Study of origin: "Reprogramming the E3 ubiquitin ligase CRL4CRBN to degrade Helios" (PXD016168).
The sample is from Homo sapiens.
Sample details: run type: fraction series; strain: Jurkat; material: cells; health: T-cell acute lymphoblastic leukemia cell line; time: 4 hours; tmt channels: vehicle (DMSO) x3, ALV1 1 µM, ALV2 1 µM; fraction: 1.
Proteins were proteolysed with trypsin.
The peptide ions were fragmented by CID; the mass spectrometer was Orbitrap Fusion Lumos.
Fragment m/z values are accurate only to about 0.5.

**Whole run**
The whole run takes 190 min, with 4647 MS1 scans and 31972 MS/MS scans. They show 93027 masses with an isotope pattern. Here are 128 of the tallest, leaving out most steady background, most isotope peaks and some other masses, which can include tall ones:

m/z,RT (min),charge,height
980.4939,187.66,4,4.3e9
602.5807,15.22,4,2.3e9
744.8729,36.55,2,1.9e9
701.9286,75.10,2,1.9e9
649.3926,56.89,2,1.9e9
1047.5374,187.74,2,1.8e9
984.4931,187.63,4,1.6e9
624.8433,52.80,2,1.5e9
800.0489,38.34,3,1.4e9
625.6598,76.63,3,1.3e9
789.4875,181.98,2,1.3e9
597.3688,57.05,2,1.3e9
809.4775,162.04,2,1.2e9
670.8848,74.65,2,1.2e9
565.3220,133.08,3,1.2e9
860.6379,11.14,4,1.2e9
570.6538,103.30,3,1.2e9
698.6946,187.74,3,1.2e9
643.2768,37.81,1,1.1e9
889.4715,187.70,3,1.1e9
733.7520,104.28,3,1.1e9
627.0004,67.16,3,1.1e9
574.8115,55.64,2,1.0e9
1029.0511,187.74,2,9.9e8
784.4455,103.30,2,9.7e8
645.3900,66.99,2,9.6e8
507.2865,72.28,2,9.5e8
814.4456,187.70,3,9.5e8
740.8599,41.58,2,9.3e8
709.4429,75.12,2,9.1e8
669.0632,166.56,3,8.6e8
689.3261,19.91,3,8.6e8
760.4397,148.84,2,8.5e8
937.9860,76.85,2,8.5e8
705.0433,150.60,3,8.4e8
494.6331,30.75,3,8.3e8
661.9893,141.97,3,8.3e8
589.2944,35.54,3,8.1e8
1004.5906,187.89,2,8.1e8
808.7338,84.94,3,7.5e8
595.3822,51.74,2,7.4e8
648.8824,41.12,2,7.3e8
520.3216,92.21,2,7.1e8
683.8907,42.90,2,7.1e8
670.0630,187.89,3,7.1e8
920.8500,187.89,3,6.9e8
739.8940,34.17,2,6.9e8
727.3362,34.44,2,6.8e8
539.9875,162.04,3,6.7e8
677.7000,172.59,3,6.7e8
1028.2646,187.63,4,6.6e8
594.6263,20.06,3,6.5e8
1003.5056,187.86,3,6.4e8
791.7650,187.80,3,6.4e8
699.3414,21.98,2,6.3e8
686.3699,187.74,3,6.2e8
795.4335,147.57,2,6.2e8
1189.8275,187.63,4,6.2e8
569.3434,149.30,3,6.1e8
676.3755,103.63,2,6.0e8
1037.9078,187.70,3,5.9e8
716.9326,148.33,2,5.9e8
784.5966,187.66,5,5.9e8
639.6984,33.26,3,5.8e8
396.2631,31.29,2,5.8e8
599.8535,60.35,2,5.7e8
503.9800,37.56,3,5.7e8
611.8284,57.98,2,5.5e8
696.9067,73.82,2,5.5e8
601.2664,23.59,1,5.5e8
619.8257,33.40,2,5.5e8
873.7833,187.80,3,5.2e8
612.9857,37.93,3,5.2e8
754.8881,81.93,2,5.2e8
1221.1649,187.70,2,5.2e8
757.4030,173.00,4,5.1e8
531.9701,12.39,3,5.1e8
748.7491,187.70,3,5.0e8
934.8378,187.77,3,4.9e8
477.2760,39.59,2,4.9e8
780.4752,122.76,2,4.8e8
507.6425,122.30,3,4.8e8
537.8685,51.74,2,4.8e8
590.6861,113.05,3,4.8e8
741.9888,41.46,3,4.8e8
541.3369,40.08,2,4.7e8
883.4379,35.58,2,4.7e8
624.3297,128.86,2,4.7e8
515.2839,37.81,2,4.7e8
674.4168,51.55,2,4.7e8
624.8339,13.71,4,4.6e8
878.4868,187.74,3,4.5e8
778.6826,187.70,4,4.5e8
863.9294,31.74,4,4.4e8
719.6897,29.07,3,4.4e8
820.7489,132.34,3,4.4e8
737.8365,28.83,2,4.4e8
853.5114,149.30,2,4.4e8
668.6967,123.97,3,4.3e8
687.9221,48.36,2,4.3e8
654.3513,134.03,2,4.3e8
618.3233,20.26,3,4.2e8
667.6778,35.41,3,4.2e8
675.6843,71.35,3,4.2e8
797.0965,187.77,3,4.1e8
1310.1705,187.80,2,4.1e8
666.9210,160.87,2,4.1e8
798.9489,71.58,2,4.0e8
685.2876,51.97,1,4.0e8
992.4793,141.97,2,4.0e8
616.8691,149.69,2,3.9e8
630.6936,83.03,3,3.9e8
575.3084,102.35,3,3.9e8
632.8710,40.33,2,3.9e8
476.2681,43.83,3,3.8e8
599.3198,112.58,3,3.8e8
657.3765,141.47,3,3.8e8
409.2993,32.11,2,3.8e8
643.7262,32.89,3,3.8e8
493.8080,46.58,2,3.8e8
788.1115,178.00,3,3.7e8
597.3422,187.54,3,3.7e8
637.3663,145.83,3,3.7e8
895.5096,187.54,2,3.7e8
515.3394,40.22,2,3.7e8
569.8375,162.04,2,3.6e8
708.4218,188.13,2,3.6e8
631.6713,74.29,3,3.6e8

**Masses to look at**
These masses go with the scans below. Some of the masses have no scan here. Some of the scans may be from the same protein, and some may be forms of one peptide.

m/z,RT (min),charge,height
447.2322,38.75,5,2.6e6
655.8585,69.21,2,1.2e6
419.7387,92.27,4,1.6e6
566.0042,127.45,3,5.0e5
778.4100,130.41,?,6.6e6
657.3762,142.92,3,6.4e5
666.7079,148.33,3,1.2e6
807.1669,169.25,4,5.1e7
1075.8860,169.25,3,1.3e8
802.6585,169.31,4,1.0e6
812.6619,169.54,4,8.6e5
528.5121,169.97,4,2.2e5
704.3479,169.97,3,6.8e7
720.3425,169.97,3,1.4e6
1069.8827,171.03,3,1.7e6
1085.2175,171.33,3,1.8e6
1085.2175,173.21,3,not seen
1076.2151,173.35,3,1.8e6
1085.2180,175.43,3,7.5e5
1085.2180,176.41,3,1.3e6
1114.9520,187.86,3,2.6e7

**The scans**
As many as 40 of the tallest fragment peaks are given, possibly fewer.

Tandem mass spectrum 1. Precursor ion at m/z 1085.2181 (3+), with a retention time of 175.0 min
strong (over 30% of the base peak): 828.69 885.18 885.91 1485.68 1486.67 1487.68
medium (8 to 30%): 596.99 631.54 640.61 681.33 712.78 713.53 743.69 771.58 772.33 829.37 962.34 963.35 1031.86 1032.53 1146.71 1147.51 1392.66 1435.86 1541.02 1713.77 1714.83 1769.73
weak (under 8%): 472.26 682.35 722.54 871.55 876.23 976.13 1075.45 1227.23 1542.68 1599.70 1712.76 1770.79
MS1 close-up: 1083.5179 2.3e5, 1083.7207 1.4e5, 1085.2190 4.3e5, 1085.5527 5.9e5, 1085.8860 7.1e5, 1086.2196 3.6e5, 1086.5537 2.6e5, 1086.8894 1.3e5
Top candidate: (+229.16)-ADHQPLTEASYVNLPT(+27.99)IALC(+57.02)NTDSPLR - 0.35
Peaks accounted for: 472.26 = y4, 962.34 = y8, 1075.45 = y9, 1485.68 = y13, 743.69 = y13^2, 1712.76 = y15, 1031.86 = y18^2, 681.33 = b4, 596.99 = b9^2, 640.61 = b10^2, 771.58 = b12^2, 828.69 = b13^2, 885.18 = b14^2, 631.54 = b10-18^2, 1146.71 = b19^2 or y10, 963.35 = y8 M+1

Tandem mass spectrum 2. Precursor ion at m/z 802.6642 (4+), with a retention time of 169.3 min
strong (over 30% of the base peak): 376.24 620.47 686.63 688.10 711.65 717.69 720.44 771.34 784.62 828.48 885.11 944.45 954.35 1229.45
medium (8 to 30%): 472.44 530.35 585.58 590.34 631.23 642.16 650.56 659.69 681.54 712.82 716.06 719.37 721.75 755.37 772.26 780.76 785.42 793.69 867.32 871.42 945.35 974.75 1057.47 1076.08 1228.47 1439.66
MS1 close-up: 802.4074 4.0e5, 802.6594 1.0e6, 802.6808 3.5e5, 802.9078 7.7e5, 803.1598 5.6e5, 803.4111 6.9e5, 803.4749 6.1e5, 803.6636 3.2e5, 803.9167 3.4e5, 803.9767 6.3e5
Top candidate: (+229.16)-ADHQPLTEASYVNLPTIALC(+57.02)NT(-18.01)DSPLR - 0.20 / (+229.16)-ADHQPLTEASYVNLPTIALC(+57.02)NTD(-18.01)SPLR - 0.15
The peaks do not settle the modification site.
Peaks accounted for (first sequence): 472.44 = y4, 784.62 = y7, 944.45 = y8, 1057.47 = y9, 1439.66 = y13, 720.44 = y13^2, 681.54 = b4, 721.75 = b11^2, 771.34 = b12^2, 828.48 = b13^2, 885.11 = b14^2, 1076.08 = b18^2, 945.35 = y8 M+1

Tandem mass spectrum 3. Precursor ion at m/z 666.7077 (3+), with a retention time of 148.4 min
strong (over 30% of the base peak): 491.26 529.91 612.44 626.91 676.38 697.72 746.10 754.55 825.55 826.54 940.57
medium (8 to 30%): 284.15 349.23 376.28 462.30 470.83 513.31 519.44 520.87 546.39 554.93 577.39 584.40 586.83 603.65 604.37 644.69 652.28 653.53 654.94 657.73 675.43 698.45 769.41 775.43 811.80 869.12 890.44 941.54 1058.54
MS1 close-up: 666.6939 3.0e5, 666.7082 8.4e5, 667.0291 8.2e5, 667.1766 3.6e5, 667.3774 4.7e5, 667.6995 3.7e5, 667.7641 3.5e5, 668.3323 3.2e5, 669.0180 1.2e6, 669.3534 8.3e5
Top candidate: (+229.16)-AIVAIENPADVS(+27.99)VISSR - 0.85
Peaks accounted for: 349.23 = y3, 462.30 = y4, 676.38 = y6, 775.43 = y7, 890.44 = y8, 1058.54 = y10, 529.91 = y10^2, 586.83 = y11^2, 513.31 = b3, 584.40 = b4, 940.57 = b7, 470.83 = b7^2, 519.44 = b8^2, 554.93 = b9^2, 612.44 = b10^2, 769.41 = b13^2, 825.55 = b14^2, 869.12 = b15^2, 520.87 = y10-18^2, 941.54 = b7 M+1

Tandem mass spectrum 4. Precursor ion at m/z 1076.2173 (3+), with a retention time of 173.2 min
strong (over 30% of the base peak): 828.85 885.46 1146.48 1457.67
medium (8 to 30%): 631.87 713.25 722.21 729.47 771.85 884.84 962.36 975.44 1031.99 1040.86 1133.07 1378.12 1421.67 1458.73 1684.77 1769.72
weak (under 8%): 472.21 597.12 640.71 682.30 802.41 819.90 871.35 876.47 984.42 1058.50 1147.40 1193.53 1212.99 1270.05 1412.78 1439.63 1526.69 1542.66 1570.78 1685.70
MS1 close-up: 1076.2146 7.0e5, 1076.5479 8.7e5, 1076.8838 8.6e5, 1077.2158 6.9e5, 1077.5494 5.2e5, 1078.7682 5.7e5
Top candidate: (+229.16)-ADHQ(+0.98)PLTEASYVNLPTIALC(+57.02)NTDSPLR - 0.90
Peaks accounted for: 472.21 = y4, 802.41 = y7, 962.36 = y8, 1146.48 = y10, 1457.67 = y13, 729.47 = y13^2, 1570.78 = y14, 1684.77 = y15, 682.30 = b4, 1193.53 = b9, 597.12 = b9^2, 640.71 = b10^2, 722.21 = b11^2, 1542.66 = b12, 771.85 = b12^2, 828.85 = b13^2, 1769.72 = b14, 885.46 = b14^2, 984.42 = b16^2, 1040.86 = b17^2, 1133.07 = b19^2, 1212.99 = b20^2, 1270.05 = b21^2, 1378.12 = b23^2, 1421.67 = b24^2, 1526.69 = b26^2, 1058.50 = y9-17, 1439.63 = y13-18, 631.87 = b10-18^2, 713.25 = b11-18^2, 819.90 = b13-18^2, 876.47 = b14-18^2, 1031.99 = b17-18^2, 1412.78 = b24-18^2, 975.44 = b7-18 or b16-18^2, 1147.40 = y10 M+1, 1458.73 = y13 M+1, 1685.70 = y15 M+1

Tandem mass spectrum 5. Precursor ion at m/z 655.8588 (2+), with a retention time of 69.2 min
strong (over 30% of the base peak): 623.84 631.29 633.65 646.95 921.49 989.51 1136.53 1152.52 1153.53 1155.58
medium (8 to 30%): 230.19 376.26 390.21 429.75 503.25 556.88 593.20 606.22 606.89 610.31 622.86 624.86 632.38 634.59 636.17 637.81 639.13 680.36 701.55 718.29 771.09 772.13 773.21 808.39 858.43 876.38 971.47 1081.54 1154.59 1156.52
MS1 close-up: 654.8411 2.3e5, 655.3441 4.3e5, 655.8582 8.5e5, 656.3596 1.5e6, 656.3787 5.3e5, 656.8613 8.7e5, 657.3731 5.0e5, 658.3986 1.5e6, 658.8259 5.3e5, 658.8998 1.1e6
Top candidate: (+229.16)-C(+57.02)LQSGTLFR - 0.99
Peaks accounted for: 593.20 = y5, 680.36 = y6, 808.39 = y7, 921.49 = y8, 390.21 = b1, 503.25 = b2, 631.29 = b3, 718.29 = b4, 876.38 = b6, 989.51 = b7, 1136.53 = b8, 858.43 = b6-18, 971.47 = b7-18, 646.95 = prec-18^2

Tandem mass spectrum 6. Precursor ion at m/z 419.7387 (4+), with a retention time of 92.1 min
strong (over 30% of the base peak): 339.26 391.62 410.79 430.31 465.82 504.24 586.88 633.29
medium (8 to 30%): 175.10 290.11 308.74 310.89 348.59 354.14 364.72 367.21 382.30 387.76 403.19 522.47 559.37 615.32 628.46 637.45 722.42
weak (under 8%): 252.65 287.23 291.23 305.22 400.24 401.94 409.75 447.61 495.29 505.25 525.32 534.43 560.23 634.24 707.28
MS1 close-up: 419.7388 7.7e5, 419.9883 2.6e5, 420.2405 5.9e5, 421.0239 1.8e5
Top candidate: (+229.16)-HEILHALETLDR - 0.99
Peaks accounted for: 175.10 = y1, 290.11 = y2, 403.19 = y3, 504.24 = y4, 252.65 = y4^2, 633.29 = y5, 534.43 = y9^2, 367.21 = b1, 305.22 = b3^2, 722.42 = b4, 430.31 = b5^2, 465.82 = b6^2, 310.89 = b6^3, 522.47 = b7^2, 348.59 = b7^3, 586.88 = b8^2, 391.62 = b8^3, 637.45 = b9^2, 615.32 = y5-18, 364.72 = y6-18^2, 400.24 = y7-18^2, 525.32 = y9-18^2, 628.46 = b9-18^2, 339.26 = a1, 505.25 = y4 M+1, 634.24 = y5 M+1

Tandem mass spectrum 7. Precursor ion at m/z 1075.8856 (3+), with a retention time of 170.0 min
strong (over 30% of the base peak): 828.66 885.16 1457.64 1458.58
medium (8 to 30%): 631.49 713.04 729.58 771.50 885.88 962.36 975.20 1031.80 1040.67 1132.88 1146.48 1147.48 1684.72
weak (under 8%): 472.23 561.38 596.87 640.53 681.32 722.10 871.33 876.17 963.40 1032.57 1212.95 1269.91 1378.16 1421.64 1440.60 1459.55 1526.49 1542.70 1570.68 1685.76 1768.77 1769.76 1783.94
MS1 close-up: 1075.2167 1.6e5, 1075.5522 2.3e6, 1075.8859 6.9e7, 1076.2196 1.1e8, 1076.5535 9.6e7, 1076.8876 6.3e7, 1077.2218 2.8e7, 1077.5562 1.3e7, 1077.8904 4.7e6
Compared with scan 4, this peptide measures about 1.00 Da lighter. Shared peaks include that scan's b26^2, y4, y8, y10, y13, y13^2, y14 and y15.
Top candidate: (+229.16)-ADHQPLTEASYVNLPTIALC(+57.02)NTDSPLR - 0.99
Peaks accounted for: 472.23 = y4, 962.36 = y8, 1146.48 = y10, 1457.64 = y13, 729.58 = y13^2, 1570.68 = y14, 1684.72 = y15, 1783.94 = y16, 681.32 = b4, 561.38 = b8^2, 596.87 = b9^2, 640.53 = b10^2, 771.50 = b12^2, 828.66 = b13^2, 1768.77 = b14, 885.16 = b14^2, 1040.67 = b17^2, 1132.88 = b19^2, 1269.91 = b21^2, 1378.16 = b23^2, 1421.64 = b24^2, 1526.49 = b26^2, 1440.60 = y13-17, 631.49 = b10-18^2, 713.04 = b11-18^2, 975.20 = b16-18^2, 1031.80 = b17-18^2 or b17-17^2, 963.40 = y8 M+1, 1147.48 = y10 M+1, 1458.58 = y13 M+1, 1685.76 = y15 M+1, 1769.76 = b14 M+1

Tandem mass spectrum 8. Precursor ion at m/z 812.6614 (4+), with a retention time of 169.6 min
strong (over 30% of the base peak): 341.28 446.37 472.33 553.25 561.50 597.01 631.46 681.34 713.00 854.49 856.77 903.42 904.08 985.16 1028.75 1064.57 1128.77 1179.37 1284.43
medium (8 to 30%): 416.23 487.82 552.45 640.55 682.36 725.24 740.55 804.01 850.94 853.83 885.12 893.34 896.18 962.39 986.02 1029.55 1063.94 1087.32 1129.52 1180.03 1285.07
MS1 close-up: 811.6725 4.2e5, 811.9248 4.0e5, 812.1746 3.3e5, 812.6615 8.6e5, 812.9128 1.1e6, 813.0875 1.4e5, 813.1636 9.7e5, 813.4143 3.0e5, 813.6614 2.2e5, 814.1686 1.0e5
Top candidate: unknown

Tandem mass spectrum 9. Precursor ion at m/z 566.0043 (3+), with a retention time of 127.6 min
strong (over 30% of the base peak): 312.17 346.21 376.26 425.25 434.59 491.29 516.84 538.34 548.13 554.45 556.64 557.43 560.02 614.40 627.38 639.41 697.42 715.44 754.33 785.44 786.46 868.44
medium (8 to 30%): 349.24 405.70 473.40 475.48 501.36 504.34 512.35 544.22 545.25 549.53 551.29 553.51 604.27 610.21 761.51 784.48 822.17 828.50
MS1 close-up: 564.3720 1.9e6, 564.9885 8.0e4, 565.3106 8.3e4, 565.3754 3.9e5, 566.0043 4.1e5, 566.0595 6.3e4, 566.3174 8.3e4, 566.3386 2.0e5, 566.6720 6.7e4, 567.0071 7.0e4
Top candidate: (+229.16)-IASLTLNDTLLHR - 0.99
Peaks accounted for: 312.17 = y2, 425.25 = y3, 538.34 = y4, 639.41 = y5, 754.33 = y6, 868.44 = y7, 434.59 = y7^2, 491.29 = y8^2, 501.36 = b3, 614.40 = b4, 715.44 = b5, 828.50 = b6, 761.51 = b12^2, 697.42 = b5-18, 627.38 = b10-18^2, 473.40 = a3, 560.02 = prec-18^3

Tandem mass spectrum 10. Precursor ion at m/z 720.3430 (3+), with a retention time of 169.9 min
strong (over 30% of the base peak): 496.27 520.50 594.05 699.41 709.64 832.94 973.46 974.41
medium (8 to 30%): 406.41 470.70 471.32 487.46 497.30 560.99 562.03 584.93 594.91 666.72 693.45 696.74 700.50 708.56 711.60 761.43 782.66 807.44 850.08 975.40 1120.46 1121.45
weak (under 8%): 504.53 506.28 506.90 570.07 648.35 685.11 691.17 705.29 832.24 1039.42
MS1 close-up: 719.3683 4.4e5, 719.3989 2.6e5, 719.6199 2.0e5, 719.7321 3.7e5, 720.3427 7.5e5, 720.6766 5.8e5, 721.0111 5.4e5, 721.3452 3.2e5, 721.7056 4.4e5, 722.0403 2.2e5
Top candidate: (+229.16)-EHPW(+31.99)EVM(+15.99)PDLYFYR - 0.85
Peaks accounted for: 648.35 = y4, 761.43 = y5, 973.46 = y7, 487.46 = y7^2, 1120.46 = y8, 560.99 = y8^2, 832.24 = y12^2, 496.27 = b2, 406.41 = b4^2, 470.70 = b5^2, 1039.42 = b6, 520.50 = b6^2, 594.05 = b7^2, 584.93 = b7-18^2, 497.30 = b2 M+1

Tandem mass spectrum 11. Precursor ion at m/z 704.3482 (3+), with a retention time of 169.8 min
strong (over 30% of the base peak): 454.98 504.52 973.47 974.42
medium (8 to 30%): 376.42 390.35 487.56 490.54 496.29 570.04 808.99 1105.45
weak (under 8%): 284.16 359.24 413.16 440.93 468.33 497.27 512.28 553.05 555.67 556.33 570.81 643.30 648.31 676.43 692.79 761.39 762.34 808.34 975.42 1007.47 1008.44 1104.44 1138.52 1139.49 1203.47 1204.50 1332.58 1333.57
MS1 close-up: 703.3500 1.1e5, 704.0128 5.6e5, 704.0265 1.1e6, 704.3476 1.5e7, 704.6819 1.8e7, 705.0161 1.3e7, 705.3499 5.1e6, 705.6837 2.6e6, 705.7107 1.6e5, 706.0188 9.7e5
Against scan 10, the neutral mass is about 47.98 Da lighter. Recurring here: that scan's b2, y4, y7 and y7^2. Moved by the same mass, divided by the ion's charge: scan 10's b7^2 to 570.04, y12^2 to 808.34.
Top candidate: (+229.16)-EHPWEVMPDLYFYR - 0.99
Peaks accounted for: 648.31 = y4, 973.47 = y7, 487.56 = y7^2, 1104.44 = y8, 553.05 = y8^2, 1203.47 = y9, 808.34 = y12^2, 359.24 = b1, 496.29 = b2, 390.35 = b4^2, 454.98 = b5^2, 1007.47 = b6, 504.52 = b6^2, 1138.52 = b7, 570.04 = b7^2, 497.27 = b2 M+1

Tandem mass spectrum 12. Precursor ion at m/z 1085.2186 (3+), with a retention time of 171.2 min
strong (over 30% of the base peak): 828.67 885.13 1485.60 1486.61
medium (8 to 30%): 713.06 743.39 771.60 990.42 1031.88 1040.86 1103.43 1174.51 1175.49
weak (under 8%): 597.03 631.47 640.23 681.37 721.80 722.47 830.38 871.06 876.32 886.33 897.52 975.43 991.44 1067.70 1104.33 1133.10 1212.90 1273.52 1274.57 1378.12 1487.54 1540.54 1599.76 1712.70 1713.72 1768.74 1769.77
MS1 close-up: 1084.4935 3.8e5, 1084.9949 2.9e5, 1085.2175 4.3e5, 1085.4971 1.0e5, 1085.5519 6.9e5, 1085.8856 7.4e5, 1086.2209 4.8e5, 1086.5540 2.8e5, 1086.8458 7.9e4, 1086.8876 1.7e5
Compared with scan 7, this peptide measures about 28.00 Da heavier. Shared peaks include that scan's b4, b10^2, b12^2, b13^2, b14, b14^2 and b17^2. Shifted by that mass, divided by the ion's charge: that scan's b26^2 to 1540.54, y8 to 990.42, y10 to 1174.51, y13 to 1485.60, y13^2 to 743.39.
Top candidate: (+229.16)-ADHQPLTEASYVNLPTIALC(+57.02)NTDS(+27.99)PLR - 0.65 / (+229.16)-ADHQPLTEASYVNLPTIALC(+57.02)NT(+27.99)DSPLR - 0.20
The peaks do not settle the modification site.
Peaks accounted for (first sequence): 830.38 = y7, 990.42 = y8, 1103.43 = y9, 1174.51 = y10, 1485.60 = y13, 743.39 = y13^2, 1712.70 = y15, 681.37 = b4, 640.23 = b10^2, 721.80 = b11^2, 771.60 = b12^2, 828.67 = b13^2, 1768.74 = b14, 885.13 = b14^2, 1040.86 = b17^2, 1212.90 = b20^2, 1540.54 = b26^2, 897.52 = y16-18^2, 713.06 = b11-18^2, 991.44 = y8 M+1, 1104.33 = y9 M+1, 1175.49 = y10 M+1, 1486.61 = y13 M+1, 1769.77 = b14 M+1

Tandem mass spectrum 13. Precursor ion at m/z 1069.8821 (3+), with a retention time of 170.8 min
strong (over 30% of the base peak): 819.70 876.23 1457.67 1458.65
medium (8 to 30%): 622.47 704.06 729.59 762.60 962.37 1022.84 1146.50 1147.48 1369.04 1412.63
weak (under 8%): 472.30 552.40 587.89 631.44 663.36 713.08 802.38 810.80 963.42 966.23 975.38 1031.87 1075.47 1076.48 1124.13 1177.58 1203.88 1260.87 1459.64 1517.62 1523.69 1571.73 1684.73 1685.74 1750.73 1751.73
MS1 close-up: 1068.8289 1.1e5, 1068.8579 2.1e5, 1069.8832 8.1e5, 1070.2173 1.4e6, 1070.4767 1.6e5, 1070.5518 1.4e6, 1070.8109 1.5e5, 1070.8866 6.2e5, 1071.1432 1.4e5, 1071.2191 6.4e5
Against scan 7, the neutral mass is about 18.01 Da lighter. Shared peaks include scan 7's y4, y8, y10, y13, y13^2 and y15. Moved by the same mass, divided by the ion's charge: scan 7's b4 to 663.36, b8^2 to 552.40, b9^2 to 587.89, b10^2 to 631.44, b12^2 to 762.60.
Top candidate: (+229.16)-AD(-18.01)HQPLTEASYVNLPTIALC(+57.02)NTDSPLR - 0.60 / (+229.16)-ADHQPLT(-18.01)EASYVNLPTIALC(+57.02)NTDSPLR - 0.20 / (+229.16)-ADHQPLTE(-18.01)ASYVNLPTIALC(+57.02)NTDSPLR - 0.05
The peaks do not settle the modification site.
Peaks accounted for (first sequence): 472.30 = y4, 802.38 = y7, 962.37 = y8, 1075.47 = y9, 1146.50 = y10, 1457.67 = y13, 729.59 = y13^2, 1684.73 = y15, 663.36 = b4, 552.40 = b8^2, 587.89 = b9^2, 631.44 = b10^2, 713.08 = b11^2, 1523.69 = b12, 762.60 = b12^2, 819.70 = b13^2, 1750.73 = b14, 876.23 = b14^2, 1260.87 = b21^2, 1369.04 = b23^2, 1412.63 = b24^2, 622.47 = b10-18^2, 704.06 = b11-18^2, 1022.84 = b17-18^2 or b17-17^2, 963.42 = y8 M+1, 1076.48 = y9 M+1, 1147.48 = y10 M+1, 1458.65 = y13 M+1, 1685.74 = y15 M+1, 1751.73 = b14 M+1

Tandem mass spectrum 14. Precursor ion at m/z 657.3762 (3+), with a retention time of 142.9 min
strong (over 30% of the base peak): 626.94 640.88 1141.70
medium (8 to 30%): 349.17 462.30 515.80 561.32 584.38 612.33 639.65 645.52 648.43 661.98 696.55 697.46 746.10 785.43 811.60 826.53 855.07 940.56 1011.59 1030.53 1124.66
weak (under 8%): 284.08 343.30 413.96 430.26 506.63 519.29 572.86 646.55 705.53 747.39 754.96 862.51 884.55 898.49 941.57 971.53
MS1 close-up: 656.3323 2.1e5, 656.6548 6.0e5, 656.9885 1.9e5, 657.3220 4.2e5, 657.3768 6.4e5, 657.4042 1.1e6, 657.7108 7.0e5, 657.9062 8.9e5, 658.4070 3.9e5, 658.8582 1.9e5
Compared with scan 3, the neutral mass is about 27.99 Da lighter. Recurring here: scan 3's b4, b7, b8^2, b10^2, y3 and y4. Shifted by that mass, divided by the ion's charge: scan 3's b13^2 to 754.96, b14^2 to 811.60, b15^2 to 855.07, y6 to 648.43, y7 to 747.39.
Top candidate: (+229.16)-AIVAIENPADVSVISSR - 0.99
Peaks accounted for: 349.17 = y3, 462.30 = y4, 561.32 = y5, 648.43 = y6, 747.39 = y7, 862.51 = y8, 1030.53 = y10, 515.80 = y10^2, 572.86 = y11^2, 584.38 = b4, 697.46 = b5, 826.53 = b6, 940.56 = b7, 519.29 = b8^2, 612.33 = b10^2, 661.98 = b11^2, 705.53 = b12^2, 754.96 = b13^2, 811.60 = b14^2, 855.07 = b15^2, 898.49 = b16^2, 696.55 = b12-18^2, 746.10 = b13-18^2, 941.57 = b7 M+1

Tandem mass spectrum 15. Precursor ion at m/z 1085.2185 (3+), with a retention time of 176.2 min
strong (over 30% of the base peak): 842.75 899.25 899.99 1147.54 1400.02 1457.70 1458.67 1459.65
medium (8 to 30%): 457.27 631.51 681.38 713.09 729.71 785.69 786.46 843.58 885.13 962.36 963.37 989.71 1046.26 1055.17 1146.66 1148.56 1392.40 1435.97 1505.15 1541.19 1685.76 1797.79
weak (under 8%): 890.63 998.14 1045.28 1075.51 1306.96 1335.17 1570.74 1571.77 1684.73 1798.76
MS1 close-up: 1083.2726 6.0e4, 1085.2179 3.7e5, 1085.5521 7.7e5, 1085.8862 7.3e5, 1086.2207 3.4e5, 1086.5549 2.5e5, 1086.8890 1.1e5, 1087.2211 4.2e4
Top candidate: (+229.16)-ADHQPLTEAS(+27.99)YVNLPTIALC(+57.02)NTDSPLR - 0.25 / (+229.16)-ADHQPLT(+27.99)EASYVNLPTIALC(+57.02)NTDSPLR - 0.10
The peaks do not settle the modification site.
Peaks accounted for (first sequence): 962.36 = y8, 1075.51 = y9, 1457.70 = y13, 729.71 = y13^2, 1570.74 = y14, 1684.73 = y15, 681.38 = b4, 899.25 = b14^2, 998.14 = b16^2, 785.69 = b12^2 or y14^2, 842.75 = b13^2 or y15^2, 1146.66 = y10 or b19^2, 963.37 = y8 M+1, 1571.77 = y14 M+1

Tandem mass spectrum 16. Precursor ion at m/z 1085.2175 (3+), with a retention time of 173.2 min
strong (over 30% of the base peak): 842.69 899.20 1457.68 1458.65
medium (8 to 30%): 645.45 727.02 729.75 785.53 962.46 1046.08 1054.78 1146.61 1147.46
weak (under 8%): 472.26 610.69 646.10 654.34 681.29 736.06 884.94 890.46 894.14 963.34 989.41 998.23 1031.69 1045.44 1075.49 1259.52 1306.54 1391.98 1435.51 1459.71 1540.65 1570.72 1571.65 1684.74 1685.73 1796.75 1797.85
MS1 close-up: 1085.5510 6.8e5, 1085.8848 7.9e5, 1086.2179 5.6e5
Top candidate: (+229.16)-ADHQPLTEAS(+27.99)YVNLPTIALC(+57.02)NTDSPLR - 0.45 / (+229.16)-ADHQPLT(+27.99)EASYVNLPTIALC(+57.02)NTDSPLR - 0.40
The peaks do not settle the modification site.
Peaks accounted for (first sequence): 472.26 = y4, 962.46 = y8, 1075.49 = y9, 1259.52 = y11, 1457.68 = y13, 729.75 = y13^2, 1570.72 = y14, 1684.74 = y15, 1031.69 = y18^2, 681.29 = b4, 654.34 = b10^2, 736.06 = b11^2, 785.53 = b12^2, 1796.75 = b14, 899.20 = b14^2, 998.23 = b16^2, 1054.78 = b17^2, 1391.98 = b23^2, 1435.51 = b24^2, 645.45 = b10-18^2, 727.02 = b11-18^2, 1045.44 = b17-18^2, 842.69 = b13^2 or y15^2, 1146.61 = y10 or b19^2, 963.34 = y8 M+1, 1458.65 = y13 M+1, 1571.65 = y14 M+1, 1685.73 = y15 M+1, 1797.85 = b14 M+1

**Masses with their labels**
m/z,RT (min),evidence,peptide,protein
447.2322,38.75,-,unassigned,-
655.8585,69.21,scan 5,(+229.16)-C(+57.02)LQSGTLFR,CAPN1
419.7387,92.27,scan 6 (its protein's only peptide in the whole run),(+229.16)-HEILHALETLDR,HMBOX1 (rests on one peptide)
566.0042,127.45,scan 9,(+229.16)-IASLTLNDTLLHR,CAPN1
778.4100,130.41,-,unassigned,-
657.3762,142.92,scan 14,(+229.16)-AIVAIENPADVSVISSR,RPSA (or a close relative)
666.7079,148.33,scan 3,(+229.16)-AIVAIENPADVS(+27.99)VISSR,RPSA (or a close relative)
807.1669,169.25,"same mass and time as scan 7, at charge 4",(+229.16)-ADHQPLTEASYVNLPTIALC(+57.02)NTDSPLR,RPSA (or a close relative)
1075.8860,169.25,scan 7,(+229.16)-ADHQPLTEASYVNLPTIALC(+57.02)NTDSPLR,RPSA (or a close relative)
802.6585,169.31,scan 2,(+229.16)-ADHQPLTEASYVNLPTIALC(+57.02)NT(-18.01)DSPLR (only a guess),"RPSA (or a close relative), if the peptide is right"
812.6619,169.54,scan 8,unassigned,-
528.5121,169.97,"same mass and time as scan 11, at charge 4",(+229.16)-EHPWEVMPDLYFYR,RPSA (or a close relative)
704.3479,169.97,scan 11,(+229.16)-EHPWEVMPDLYFYR,RPSA (or a close relative)
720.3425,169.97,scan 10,(+229.16)-EHPW(+31.99)EVM(+15.99)PDLYFYR,RPSA (or a close relative)
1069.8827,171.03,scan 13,(+229.16)-AD(-18.01)HQPLTEASYVNLPTIALC(+57.02)NTDSPLR (site uncertain),RPSA (or a close relative)
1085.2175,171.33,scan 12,(+229.16)-ADHQPLTEASYVNLPTIALC(+57.02)NTDS(+27.99)PLR (site uncertain),RPSA (or a close relative)
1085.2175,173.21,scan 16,(+229.16)-ADHQPLTEAS(+27.99)YVNLPTIALC(+57.02)NTDSPLR (site uncertain),RPSA (or a close relative)
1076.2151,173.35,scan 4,(+229.16)-ADHQ(+0.98)PLTEASYVNLPTIALC(+57.02)NTDSPLR,RPSA (or a close relative)
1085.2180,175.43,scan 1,(+229.16)-ADHQPLTEASYVNLPT(+27.99)IALC(+57.02)NTDSPLR (only a guess),"RPSA (or a close relative), if the peptide is right"
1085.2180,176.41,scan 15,(+229.16)-ADHQPLTEAS(+27.99)YVNLPTIALC(+57.02)NTDSPLR (only a guess),"RPSA (or a close relative), if the peptide is right"
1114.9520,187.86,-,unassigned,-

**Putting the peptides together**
- Scans 3, 4, 7, 10, 11, 12, 13, 14 and 16: 3 peptides of Small ribosomal subunit protein uS2 (RPSA, P08865). These scans cover residues 64-80, 129-155 and 192-205 of its 295 residues. Each could also come from a close relative. Scans 1, 2 and 15 may belong here too.
- Scans 5 and 9: 2 peptides of Calpain-1 catalytic subunit (CAPN1, P07384). These scans cover residues 49-57 and 121-133 of its 714 residues.